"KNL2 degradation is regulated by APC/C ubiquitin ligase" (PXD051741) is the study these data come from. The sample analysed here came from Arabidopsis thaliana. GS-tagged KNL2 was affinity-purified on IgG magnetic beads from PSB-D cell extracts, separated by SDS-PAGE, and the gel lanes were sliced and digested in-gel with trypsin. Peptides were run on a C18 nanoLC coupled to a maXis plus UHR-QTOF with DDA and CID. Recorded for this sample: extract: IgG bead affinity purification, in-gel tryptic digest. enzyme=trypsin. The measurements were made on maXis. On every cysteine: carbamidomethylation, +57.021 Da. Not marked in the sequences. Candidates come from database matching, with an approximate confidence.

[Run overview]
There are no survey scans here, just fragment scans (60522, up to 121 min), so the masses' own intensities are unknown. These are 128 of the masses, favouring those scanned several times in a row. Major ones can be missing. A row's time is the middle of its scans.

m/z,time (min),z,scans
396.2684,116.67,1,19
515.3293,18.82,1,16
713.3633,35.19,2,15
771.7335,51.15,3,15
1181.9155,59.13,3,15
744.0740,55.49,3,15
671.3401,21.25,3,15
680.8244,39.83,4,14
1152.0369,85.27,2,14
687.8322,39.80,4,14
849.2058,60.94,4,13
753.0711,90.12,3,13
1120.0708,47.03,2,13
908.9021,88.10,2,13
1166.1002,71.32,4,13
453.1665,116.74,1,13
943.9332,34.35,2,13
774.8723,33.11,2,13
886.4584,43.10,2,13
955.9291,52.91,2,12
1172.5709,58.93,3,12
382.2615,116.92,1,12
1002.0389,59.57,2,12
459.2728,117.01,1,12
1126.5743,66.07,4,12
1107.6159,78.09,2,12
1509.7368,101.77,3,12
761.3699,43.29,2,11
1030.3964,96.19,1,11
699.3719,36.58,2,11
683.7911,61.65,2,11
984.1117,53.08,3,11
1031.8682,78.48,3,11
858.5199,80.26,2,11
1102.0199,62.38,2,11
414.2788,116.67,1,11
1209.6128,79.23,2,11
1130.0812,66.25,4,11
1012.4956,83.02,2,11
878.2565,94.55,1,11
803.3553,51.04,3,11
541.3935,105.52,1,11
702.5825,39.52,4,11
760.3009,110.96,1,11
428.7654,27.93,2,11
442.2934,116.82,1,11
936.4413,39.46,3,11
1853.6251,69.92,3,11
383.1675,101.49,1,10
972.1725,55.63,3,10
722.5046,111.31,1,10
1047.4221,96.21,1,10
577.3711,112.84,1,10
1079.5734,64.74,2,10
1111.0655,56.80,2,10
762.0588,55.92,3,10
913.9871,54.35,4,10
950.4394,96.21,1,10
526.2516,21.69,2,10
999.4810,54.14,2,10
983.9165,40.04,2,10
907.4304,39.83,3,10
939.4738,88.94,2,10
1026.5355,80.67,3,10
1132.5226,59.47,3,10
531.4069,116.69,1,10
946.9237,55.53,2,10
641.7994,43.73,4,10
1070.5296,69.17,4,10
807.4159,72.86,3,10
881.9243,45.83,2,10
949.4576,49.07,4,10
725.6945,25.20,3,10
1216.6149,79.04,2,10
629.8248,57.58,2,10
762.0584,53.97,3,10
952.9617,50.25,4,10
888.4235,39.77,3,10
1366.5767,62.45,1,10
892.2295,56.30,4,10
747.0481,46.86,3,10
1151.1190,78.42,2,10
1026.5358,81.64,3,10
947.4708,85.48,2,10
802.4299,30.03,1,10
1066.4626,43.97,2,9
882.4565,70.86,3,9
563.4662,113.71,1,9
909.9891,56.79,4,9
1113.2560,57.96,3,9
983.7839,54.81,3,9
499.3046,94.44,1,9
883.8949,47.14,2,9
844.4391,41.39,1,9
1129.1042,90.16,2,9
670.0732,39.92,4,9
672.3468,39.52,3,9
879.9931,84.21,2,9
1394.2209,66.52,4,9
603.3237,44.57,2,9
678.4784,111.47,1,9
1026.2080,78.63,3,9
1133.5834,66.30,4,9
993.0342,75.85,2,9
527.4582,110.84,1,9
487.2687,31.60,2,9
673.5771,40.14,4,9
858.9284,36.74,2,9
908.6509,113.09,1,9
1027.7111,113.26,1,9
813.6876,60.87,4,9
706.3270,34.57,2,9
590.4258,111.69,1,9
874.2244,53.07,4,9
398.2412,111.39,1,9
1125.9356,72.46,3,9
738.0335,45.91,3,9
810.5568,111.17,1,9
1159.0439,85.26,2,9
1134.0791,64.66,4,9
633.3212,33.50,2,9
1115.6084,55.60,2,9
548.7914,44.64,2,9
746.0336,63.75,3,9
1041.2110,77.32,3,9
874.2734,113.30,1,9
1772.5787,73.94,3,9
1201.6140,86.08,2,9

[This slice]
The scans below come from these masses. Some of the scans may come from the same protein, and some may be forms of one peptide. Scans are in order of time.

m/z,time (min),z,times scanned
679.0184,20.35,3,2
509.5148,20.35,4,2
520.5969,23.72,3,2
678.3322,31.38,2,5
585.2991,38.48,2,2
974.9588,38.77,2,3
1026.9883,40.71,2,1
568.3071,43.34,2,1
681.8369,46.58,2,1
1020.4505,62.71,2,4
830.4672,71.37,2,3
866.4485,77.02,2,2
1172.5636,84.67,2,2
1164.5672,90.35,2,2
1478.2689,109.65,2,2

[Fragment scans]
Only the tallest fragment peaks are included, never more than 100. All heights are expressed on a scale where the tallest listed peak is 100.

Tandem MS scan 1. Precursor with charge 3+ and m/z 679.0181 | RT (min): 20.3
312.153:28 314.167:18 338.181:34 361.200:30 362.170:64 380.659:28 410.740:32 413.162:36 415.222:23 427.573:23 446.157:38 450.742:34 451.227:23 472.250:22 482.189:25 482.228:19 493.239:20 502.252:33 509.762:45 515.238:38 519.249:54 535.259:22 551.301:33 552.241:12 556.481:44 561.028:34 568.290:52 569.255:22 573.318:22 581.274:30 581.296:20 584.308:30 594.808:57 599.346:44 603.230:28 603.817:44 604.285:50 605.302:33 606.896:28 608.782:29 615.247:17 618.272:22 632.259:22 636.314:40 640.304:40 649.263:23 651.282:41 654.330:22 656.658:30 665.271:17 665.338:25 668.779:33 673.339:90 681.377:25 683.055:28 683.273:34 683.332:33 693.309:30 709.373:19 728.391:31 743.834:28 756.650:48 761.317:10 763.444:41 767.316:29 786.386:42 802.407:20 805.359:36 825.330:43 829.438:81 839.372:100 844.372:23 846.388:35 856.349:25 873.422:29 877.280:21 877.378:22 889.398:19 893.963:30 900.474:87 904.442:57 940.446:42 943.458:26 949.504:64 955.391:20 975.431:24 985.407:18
Identified fragments: 599.346 -> y5 | 728.391 -> y6 +E | 829.438 -> y7 +T | 415.222 -> y7²⁺ | 900.474 -> y8 +A | 450.742 -> y8²⁺ | 904.442 -> y17²⁺ | 763.444 -> b7 | 410.740 -> b8²⁺ +G | 949.504 -> b9 +E | 568.290 -> b11²⁺ +GE | 654.330 -> b13²⁺ +AT | 535.259 -> y10-NH3²⁺ | 594.808 -> b12-H2O²⁺ | 673.339 -> parent-NH3³⁺
Leading candidate: VKHEVAVGEGEATETTHIK (0.90)

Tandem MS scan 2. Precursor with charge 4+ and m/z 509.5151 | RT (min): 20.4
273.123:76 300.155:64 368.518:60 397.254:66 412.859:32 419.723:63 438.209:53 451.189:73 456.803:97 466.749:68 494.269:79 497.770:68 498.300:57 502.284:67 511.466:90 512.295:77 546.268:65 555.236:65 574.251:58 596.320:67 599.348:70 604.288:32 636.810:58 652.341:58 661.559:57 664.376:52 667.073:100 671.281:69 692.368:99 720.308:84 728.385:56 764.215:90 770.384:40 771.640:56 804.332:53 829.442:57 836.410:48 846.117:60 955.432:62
Same neutral mass as scan 1, at another charge and at about the same time. Shared peaks include scan 1's y5, y6 and y7.
Identified fragments: 397.254 -> y3 +HIK | 498.300 -> y4 +T | 599.348 -> y5 +T | 728.385 -> y6 +E | 829.442 -> y7 +T | 636.810 -> y12²⁺ | 494.269 -> b4 | 664.376 -> b6 +VA | 466.749 -> b9-NH3²⁺ | 300.155 -> internal EVA
Leading candidate: VKHEVAVGEGEATETTHIK (0.90)

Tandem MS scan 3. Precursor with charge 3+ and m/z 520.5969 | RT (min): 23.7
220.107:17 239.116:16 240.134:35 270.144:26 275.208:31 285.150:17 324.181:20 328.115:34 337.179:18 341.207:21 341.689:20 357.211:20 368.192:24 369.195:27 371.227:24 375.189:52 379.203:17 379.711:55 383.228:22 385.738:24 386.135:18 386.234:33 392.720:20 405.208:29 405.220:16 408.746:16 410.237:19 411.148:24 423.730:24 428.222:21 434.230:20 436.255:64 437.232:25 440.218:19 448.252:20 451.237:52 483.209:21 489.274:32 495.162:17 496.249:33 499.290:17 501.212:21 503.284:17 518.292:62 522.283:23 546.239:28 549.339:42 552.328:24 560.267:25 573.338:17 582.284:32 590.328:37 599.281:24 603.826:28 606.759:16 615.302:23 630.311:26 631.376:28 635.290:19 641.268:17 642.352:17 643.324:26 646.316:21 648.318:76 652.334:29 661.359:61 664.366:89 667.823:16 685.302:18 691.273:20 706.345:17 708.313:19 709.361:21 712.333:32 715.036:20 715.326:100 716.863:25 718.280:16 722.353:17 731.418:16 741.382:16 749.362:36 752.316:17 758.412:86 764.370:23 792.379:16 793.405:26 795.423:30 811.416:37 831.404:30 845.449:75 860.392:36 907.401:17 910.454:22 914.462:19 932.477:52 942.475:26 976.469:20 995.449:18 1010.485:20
Identified fragments: 275.208 -> y2 +KK | 648.318 -> y5 +EDE | 749.362 -> y6 +T | 375.189 -> y6²⁺ | 341.689 -> b6²⁺ | 811.416 -> b7 +E | 386.234 -> y3-H2O | 630.311 -> y5-H2O | 860.392 -> y7-H2O | 436.255 -> b4-H2O | 437.232 -> b4-NH3 | 549.339 -> b5-H2O | 664.366 -> b6-H2O | 793.405 -> b7-H2O | 357.211 -> internal KLD
Leading candidate: (+26.02)-EGLKLDETEDEKK (0.25)

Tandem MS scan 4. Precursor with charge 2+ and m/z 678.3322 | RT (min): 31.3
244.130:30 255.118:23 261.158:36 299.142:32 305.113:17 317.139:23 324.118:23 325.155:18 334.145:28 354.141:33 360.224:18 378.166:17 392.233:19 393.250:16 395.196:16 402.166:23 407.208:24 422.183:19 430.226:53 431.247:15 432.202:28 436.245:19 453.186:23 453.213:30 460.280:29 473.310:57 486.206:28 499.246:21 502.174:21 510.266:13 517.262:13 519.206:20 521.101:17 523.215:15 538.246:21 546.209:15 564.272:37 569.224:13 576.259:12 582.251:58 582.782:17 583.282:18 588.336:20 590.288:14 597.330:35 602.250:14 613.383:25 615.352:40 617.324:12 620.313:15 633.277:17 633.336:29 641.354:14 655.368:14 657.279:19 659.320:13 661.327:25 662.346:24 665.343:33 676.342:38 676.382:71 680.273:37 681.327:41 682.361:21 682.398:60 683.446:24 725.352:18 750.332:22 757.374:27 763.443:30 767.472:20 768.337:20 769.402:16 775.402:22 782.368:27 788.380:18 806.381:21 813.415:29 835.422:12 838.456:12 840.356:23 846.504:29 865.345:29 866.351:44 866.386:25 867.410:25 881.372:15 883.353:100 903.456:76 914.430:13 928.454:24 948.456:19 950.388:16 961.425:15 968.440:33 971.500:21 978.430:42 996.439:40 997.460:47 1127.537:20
Identified fragments: 261.158 -> y2 +NK | 360.224 -> y3 +V | 473.310 -> y4 +L | 588.336 -> y5 +D | 903.456 -> y7 +EW | 1127.537 -> y9 +SH | 564.272 -> y9²⁺ | 453.213 -> b4 | 582.251 -> b5 +E | 768.337 -> b6 +W | 883.353 -> b7 +D | 996.439 -> b8 +L | 244.130 -> y2-NH3 | 757.374 -> y6-NH3 | 750.332 -> b6-H2O | 865.345 -> b7-H2O | 978.430 -> b8-H2O | 354.141 -> internal SHE | 453.186 -> internal HEW
Leading candidate: EVSHEWDLVNK (0.99)

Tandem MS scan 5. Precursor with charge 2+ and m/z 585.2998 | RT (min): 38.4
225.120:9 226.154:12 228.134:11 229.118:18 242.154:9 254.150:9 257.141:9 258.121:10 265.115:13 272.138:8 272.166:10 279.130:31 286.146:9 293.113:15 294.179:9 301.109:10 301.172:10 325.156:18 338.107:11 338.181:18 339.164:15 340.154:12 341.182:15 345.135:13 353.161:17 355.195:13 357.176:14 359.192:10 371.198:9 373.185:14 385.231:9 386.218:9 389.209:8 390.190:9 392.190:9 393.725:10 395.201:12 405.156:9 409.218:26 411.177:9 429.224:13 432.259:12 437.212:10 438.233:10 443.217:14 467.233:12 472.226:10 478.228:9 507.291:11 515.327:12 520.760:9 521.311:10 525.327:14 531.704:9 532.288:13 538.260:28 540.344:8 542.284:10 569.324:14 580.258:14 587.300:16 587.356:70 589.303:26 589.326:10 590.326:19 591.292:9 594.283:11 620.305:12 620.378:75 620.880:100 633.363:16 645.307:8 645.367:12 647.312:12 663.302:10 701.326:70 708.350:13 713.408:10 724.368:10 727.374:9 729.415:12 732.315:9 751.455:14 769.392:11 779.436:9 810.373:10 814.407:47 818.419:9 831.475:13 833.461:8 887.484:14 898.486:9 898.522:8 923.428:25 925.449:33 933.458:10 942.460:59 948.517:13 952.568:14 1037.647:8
Identified fragments: 409.218 -> y3 +FSR | 538.260 -> y4 +E | 701.326 -> y5 +Y | 814.407 -> y6 +L | 942.460 -> y7 +Q | 228.134 -> b2 +QV | 392.190 -> y3-NH3 | 338.181 -> b3-H2O | 339.164 -> b3-NH3
Leading candidate: QVQLYEFSR (0.99)

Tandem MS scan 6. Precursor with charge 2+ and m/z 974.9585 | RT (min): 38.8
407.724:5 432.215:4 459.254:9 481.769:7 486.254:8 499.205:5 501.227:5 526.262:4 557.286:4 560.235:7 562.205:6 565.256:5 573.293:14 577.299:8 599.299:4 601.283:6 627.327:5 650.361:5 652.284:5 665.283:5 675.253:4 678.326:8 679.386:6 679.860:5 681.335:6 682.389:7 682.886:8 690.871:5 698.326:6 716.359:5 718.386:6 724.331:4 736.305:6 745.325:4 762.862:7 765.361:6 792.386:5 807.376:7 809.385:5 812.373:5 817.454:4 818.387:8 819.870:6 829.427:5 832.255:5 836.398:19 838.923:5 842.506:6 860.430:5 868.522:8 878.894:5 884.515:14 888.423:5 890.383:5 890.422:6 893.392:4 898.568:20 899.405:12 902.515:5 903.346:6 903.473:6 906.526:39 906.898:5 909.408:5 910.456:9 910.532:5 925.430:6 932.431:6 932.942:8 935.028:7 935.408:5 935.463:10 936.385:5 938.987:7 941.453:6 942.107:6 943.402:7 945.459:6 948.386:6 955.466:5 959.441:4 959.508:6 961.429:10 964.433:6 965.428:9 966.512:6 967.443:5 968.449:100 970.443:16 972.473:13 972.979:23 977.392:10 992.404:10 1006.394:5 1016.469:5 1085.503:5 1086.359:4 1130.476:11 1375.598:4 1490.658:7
Identified fragments: 459.254 -> y4 | 573.293 -> y5 +N | 486.254 -> b4 | 601.283 -> b5 +D | 1130.476 -> b10 | 1490.658 -> b13 +FVN | 893.392 -> b16-NH3²⁺
Leading candidate: KLEDDDEVADFVNPNTK (0.90)

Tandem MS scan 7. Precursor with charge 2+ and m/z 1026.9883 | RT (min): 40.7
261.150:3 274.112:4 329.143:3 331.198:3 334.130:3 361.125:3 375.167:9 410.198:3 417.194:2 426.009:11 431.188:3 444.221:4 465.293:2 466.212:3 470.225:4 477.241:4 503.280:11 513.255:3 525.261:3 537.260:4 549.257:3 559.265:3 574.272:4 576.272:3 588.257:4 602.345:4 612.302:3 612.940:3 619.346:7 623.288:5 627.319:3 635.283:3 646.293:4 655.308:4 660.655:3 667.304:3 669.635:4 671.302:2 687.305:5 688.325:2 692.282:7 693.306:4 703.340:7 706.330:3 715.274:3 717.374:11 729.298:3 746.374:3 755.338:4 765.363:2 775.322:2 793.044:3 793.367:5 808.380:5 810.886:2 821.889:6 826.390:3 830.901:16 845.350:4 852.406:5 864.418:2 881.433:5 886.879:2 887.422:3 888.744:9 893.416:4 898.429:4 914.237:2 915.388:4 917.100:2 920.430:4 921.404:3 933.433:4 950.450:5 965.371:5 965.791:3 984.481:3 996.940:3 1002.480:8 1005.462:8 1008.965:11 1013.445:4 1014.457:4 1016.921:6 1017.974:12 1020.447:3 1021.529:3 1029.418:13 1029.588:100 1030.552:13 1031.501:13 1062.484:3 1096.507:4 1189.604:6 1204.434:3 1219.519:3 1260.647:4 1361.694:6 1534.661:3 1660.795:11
Identified fragments: 503.280 -> y4 | 602.345 -> y5 +V | 717.374 -> y6 +D | 1189.604 -> y11 | 1260.647 -> y12 +A | 1361.694 -> y13 +T | 1660.795 -> y16 +PSD | 830.901 -> y16²⁺ | 881.433 -> y17²⁺ +T | 692.282 -> b7 | 921.404 -> b10 +TAG | 821.889 -> y16-H2O²⁺ | 375.167 -> b4-H2O | 775.322 -> b8-H2O | 1017.974 -> parent-H2O²⁺
Leading candidate: FGSTPSDTAGSNTIDVELNK (0.90)

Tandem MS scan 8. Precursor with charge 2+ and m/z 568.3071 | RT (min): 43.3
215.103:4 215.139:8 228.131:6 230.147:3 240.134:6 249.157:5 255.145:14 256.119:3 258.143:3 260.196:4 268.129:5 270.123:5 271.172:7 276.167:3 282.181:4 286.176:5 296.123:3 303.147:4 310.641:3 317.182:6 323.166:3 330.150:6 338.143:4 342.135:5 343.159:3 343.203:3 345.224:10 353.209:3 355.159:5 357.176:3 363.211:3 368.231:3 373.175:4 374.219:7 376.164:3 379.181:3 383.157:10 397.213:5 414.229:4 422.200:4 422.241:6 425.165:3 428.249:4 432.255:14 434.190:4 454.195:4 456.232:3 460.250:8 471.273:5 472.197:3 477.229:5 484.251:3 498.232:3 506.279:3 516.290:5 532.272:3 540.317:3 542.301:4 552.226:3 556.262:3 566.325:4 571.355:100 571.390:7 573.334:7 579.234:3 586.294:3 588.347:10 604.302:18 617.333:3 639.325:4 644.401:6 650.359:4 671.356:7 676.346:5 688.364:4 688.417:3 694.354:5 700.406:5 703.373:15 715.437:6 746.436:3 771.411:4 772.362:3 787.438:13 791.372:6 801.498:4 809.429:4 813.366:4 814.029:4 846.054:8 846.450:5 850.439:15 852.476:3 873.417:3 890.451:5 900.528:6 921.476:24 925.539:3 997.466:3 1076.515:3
Identified fragments: 345.224 -> y3 +LGR | 432.255 -> y4 +S | 604.302 -> y6 +GD | 703.373 -> y7 +V | 850.439 -> y8 +F | 921.476 -> y9 +A | 215.139 -> b2 +TL | 286.176 -> b3 +A | 586.294 -> y6-H2O
Leading candidate: TLAFVGDSLGR (0.99)

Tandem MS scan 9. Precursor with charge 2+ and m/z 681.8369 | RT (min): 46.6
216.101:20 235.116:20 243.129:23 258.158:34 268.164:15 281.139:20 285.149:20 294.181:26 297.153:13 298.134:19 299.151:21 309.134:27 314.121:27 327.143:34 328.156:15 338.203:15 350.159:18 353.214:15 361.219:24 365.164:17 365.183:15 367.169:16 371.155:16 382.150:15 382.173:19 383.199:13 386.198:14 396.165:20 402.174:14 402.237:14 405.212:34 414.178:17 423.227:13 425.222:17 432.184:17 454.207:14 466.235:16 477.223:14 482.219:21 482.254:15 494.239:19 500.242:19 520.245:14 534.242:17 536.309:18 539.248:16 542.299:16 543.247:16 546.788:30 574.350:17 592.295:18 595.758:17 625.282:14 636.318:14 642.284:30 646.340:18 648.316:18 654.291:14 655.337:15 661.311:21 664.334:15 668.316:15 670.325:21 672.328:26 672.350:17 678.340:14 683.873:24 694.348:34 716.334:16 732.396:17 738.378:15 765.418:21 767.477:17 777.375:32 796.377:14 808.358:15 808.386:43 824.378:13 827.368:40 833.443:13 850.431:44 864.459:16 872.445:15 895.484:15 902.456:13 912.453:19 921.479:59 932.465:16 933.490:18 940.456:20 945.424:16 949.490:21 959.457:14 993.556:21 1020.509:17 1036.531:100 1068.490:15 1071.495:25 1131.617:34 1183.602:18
Identified fragments: 294.181 -> y2 +FK | 423.227 -> y3 +E | 536.309 -> y4 +L | 850.431 -> y7 +EGQ | 949.490 -> y8 +V | 1036.531 -> y9 +S | 1183.602 -> y10 +F | 592.295 -> y10²⁺ | 327.143 -> b2 +(+42.01)-HF | 414.178 -> b3 +S | 642.284 -> b5 +VE | 350.159 -> b6²⁺ +G | 827.368 -> b7 +Q | 940.456 -> b8 +L | 405.212 -> y3-H2O | 932.465 -> y8-NH3 | 309.134 -> b2-H2O | 396.165 -> b3-H2O | 299.151 -> a2 | 912.453 -> a8
Leading candidate: (+42.01)-HFSVEGQLEFK (0.90)

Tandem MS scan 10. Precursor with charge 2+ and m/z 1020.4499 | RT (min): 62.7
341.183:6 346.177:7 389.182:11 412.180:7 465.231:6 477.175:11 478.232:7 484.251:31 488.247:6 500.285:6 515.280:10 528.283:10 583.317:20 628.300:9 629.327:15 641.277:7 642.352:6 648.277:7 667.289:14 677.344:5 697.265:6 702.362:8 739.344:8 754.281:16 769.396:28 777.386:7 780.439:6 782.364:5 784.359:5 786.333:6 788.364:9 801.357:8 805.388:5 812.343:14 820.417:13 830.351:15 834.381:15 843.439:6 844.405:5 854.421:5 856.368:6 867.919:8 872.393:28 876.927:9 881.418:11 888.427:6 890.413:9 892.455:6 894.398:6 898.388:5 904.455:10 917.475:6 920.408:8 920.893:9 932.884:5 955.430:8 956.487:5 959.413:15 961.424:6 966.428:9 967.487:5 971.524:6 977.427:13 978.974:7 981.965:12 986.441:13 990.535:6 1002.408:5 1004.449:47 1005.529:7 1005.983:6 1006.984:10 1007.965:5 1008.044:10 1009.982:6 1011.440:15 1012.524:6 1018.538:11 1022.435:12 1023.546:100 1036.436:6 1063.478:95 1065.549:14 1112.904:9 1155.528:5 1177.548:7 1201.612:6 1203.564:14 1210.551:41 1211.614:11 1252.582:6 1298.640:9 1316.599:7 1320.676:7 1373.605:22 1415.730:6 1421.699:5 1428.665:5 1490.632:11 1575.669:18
Identified fragments: 478.232 -> y4 | 966.428 -> y8 | 1063.478 -> y9 +P | 1210.551 -> y10 +F | 1373.605 -> y11 +Y | 1575.669 -> y13 +SD | 920.408 -> y15²⁺ +YT | 465.231 -> b4 | 667.289 -> b6 +SD | 830.351 -> b7 +Y | 977.427 -> b8 +F | 1316.599 -> b11 +PEL | 346.177 -> b3-H2O | 812.343 -> b7-H2O | 959.413 -> b8-H2O | 1011.440 -> parent-H2O²⁺
Leading candidate: VTYTSDYFPELMDMAEK (0.99)
Probable second peptide in the scan: NYSQFVSFPIYTWQEK, 2+, precursor 1018.99. Ions: 739.344 -> b6 | 967.487 -> y7 | 1211.614 -> y9 | 1298.640 -> y10

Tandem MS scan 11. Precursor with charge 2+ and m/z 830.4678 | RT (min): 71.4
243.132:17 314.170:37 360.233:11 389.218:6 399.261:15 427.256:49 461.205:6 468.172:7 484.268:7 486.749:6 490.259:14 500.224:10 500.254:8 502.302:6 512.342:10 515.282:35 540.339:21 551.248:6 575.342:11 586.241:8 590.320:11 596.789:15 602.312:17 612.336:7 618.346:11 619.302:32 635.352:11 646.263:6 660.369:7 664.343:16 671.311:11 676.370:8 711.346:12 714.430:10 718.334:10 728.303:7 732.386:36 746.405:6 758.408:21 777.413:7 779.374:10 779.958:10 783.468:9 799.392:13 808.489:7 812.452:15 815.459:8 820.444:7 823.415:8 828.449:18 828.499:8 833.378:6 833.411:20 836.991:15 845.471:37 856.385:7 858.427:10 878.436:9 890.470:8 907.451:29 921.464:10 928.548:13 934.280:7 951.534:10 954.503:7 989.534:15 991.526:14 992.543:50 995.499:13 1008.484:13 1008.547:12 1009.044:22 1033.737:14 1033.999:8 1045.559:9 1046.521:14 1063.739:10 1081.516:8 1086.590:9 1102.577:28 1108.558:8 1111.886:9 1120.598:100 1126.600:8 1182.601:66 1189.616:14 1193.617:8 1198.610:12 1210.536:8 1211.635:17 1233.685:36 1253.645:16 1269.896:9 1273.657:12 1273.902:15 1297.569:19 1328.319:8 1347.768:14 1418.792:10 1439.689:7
Identified fragments: 490.259 -> y5 | 619.302 -> y6 +E | 732.386 -> y7 +L | 845.471 -> y8 +I | 992.543 -> y9 +F | 1120.598 -> y10 +Q | 1233.685 -> y11 +I | 243.132 -> b2 +IE | 314.170 -> b3 +A | 427.256 -> b4 +L | 540.339 -> b5 +I | 815.459 -> b7 +QF | 928.548 -> b8 +I | 828.449 -> y8-NH3 | 1102.577 -> y10-H2O | 399.261 -> a4 | 512.342 -> a5 | 389.218 -> internal IQF | 502.302 -> internal LIQF
Leading candidate: IEALIQFILEQGASK (0.99)

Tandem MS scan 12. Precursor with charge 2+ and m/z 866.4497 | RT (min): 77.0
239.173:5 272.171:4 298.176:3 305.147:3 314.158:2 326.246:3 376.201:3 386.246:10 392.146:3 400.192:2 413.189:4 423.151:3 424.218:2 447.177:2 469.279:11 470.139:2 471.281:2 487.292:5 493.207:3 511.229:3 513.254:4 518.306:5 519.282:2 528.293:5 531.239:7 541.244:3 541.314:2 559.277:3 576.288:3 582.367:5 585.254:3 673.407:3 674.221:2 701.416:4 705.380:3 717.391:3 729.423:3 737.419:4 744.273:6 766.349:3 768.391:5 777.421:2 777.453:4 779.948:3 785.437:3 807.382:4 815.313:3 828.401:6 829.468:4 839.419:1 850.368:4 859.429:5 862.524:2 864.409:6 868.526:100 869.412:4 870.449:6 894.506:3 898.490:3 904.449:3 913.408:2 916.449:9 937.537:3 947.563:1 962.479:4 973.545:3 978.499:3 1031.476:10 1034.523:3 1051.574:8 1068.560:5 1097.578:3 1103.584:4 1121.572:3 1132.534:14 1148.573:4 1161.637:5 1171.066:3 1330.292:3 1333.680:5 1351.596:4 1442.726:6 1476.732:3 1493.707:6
Identified fragments: 518.306 -> y4 | 859.429 -> y7 +PDE | 916.449 -> y8 +G | 1031.476 -> y9 +D | 1132.534 -> y10 +T | 1493.707 -> y13 +FTL | 239.173 -> b2 +(+26.02)-VL | 386.246 -> b3 +F | 487.292 -> b4 +T | 701.416 -> b6 +LT | 469.279 -> b4-H2O | 582.367 -> b5-H2O
Leading candidate: (+26.02)-VLFTLTDGPDEPFVR (0.85)

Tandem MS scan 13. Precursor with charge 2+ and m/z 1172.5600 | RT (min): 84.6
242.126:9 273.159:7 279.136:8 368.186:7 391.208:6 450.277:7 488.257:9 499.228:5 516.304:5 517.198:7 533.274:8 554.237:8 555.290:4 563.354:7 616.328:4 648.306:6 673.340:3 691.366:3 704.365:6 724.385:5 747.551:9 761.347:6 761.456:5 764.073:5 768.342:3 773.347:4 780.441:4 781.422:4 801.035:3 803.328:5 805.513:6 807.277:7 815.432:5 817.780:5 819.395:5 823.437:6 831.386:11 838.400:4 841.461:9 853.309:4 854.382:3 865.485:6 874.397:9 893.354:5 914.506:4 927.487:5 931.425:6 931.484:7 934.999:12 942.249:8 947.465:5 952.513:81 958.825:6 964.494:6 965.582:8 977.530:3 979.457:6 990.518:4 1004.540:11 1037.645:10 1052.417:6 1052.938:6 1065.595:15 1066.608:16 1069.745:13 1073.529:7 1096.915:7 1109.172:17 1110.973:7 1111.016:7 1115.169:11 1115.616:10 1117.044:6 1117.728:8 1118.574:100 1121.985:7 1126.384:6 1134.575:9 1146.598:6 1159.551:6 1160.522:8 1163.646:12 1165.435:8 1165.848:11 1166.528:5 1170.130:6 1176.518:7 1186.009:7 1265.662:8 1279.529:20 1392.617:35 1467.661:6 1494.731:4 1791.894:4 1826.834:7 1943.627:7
Identified fragments: 563.354 -> y5 | 952.513 -> y8 +PEY | 1065.595 -> y9 +I | 273.159 -> b2 +(+26.02)-VF | 533.274 -> b4 +IM(+15.99) | 648.306 -> b5 +D | 1279.529 -> b10 | 1392.617 -> b11 +I | 1066.608 -> y9+i
Leading candidate: (+26.02)-VFIM(+15.99)DNCEDIIPEYLGFVK (0.40)

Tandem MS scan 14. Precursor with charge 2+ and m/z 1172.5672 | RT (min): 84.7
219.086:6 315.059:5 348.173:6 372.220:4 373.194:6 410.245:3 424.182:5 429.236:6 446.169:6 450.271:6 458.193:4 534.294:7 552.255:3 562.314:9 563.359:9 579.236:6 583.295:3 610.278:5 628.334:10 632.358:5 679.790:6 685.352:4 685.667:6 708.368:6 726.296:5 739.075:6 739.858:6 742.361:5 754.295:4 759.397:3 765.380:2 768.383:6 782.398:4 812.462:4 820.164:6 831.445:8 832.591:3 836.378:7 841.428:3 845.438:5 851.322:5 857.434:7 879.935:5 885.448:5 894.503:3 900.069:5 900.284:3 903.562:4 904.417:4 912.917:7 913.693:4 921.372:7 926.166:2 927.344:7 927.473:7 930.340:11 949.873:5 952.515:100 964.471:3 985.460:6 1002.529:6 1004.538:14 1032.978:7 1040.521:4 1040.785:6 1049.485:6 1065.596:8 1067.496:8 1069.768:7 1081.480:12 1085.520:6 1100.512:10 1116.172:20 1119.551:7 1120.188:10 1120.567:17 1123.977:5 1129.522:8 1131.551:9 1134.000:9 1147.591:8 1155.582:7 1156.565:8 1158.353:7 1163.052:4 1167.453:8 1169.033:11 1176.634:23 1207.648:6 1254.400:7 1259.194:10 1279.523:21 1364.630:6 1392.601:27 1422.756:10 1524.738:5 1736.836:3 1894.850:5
Identified fragments: 450.271 -> y4 | 563.359 -> y5 +L | 952.515 -> y8 +PEY | 1065.596 -> y9 +I | 1422.756 -> y12 +EDI | 1279.523 -> b10 | 1392.601 -> b11 +I | 1894.850 -> b15 | 1364.630 -> a11
Leading candidate: (+26.02)-VFIM(+15.99)DNCEDIIPEYLGFVK (0.30)

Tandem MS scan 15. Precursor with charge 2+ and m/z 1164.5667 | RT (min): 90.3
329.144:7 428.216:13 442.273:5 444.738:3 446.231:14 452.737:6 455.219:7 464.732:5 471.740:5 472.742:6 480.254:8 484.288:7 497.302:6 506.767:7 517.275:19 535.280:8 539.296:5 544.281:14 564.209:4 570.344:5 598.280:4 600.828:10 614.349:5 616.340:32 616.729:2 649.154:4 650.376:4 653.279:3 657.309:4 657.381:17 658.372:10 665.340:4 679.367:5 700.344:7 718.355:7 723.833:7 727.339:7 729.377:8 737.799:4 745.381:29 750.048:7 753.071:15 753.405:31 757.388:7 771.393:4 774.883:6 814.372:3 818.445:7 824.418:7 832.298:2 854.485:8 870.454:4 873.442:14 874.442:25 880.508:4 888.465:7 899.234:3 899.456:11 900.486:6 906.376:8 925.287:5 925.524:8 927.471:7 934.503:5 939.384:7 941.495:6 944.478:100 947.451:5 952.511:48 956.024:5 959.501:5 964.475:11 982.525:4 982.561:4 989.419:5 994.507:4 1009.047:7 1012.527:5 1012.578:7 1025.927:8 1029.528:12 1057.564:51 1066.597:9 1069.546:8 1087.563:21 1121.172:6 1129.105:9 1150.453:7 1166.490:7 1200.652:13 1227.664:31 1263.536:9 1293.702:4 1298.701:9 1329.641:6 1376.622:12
Identified fragments: 952.511 -> y8 | 1293.702 -> y11 +DII | 517.275 -> b4 | 906.376 -> b7 +DNC | 1150.453 -> b9 +ED | 1263.536 -> b10 +I | 1376.622 -> b11 +I | 934.503 -> y8-H2O
Leading candidate: (+26.02)-VFIMDNCEDIIPEYLGFVK (0.35)

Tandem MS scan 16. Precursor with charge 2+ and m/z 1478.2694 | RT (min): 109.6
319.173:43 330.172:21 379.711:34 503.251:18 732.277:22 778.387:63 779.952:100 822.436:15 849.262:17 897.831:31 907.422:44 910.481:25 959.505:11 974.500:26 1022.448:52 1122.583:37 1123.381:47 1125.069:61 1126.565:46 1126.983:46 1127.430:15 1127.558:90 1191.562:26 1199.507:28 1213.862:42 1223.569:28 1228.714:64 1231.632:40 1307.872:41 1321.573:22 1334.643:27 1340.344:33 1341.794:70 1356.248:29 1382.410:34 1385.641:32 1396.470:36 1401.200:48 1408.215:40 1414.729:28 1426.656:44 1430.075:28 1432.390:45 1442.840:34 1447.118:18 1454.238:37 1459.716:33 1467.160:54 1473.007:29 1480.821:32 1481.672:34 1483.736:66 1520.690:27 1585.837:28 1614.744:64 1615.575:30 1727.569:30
Identified fragments: 319.173 -> y3 +GSR | 778.387 -> y7 | 907.422 -> y8 +E | 1022.448 -> y9 +D | 1426.656 -> y13 | 1614.744 -> y15 +TS | 1228.714 -> b11 | 1341.794 -> b12 +L | 1442.840 -> b13 +T
Leading candidate: DLVLLLFETALLTSGFSLDEPNTFGSR (0.90)

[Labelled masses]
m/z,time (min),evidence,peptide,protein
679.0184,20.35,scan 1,VKHEVAVGEGEATETTHIK,TBL16
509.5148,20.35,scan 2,VKHEVAVGEGEATETTHIK,TBL16
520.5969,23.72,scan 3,(+26.02)-EGLKLDETEDEKK (only a guess),"HSP90-2 (or a close relative), if the peptide is right"
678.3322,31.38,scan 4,EVSHEWDLVNK,HSP90-2 (or a close relative)
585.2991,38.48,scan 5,QVQLYEFSR,At5g26710
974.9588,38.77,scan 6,KLEDDDEVADFVNPNTK,At5g26710
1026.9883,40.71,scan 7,FGSTPSDTAGSNTIDVELNK,T6D22.8 (Q9LN08)
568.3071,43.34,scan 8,TLAFVGDSLGR,TBL16
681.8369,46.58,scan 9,(+42.01)-HFSVEGQLEFK,HSP90-2 (or a close relative)
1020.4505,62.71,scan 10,VTYTSDYFPELMDMAEK,At5g26710
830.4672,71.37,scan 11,IEALIQFILEQGASK,At5g26710
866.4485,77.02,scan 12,(+26.02)-VLFTLTDGPDEPFVR,At5g26710
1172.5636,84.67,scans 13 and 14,(+26.02)-VFIM(+15.99)DNCEDIIPEYLGFVK (only a guess),"HSP90-2 (or a close relative), if the peptide is right"
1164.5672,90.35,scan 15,(+26.02)-VFIMDNCEDIIPEYLGFVK (only a guess),"HSP90-2 (or a close relative), if the peptide is right"
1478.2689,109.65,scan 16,DLVLLLFETALLTSGFSLDEPNTFGSR,HSP90-2 (or a close relative)

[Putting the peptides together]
- Scans 1, 2 and 8: 2 peptides of Protein trichome birefringence-like 16 (TBL16, F4K5L5). These scans cover residues 163-181 and 281-291 of its 551 residues.
- Scans 4, 9 and 16: 3 peptides of Heat shock protein 90-2 (HSP90-2, P55737). These scans cover residues 253-263, 299-309 and 632-658 of its 699 residues. Each could also come from a close relative. Scans 3, 13, 14 and 15 may belong here too.
- Scans 5, 6, 10, 11 and 12: 5 peptides of Glutamate--tRNA ligase, cytoplasmic (At5g26710, O82462). These scans cover residues 282-298, 433-441, 484-498, 532-546 and 650-666 of its 719 residues.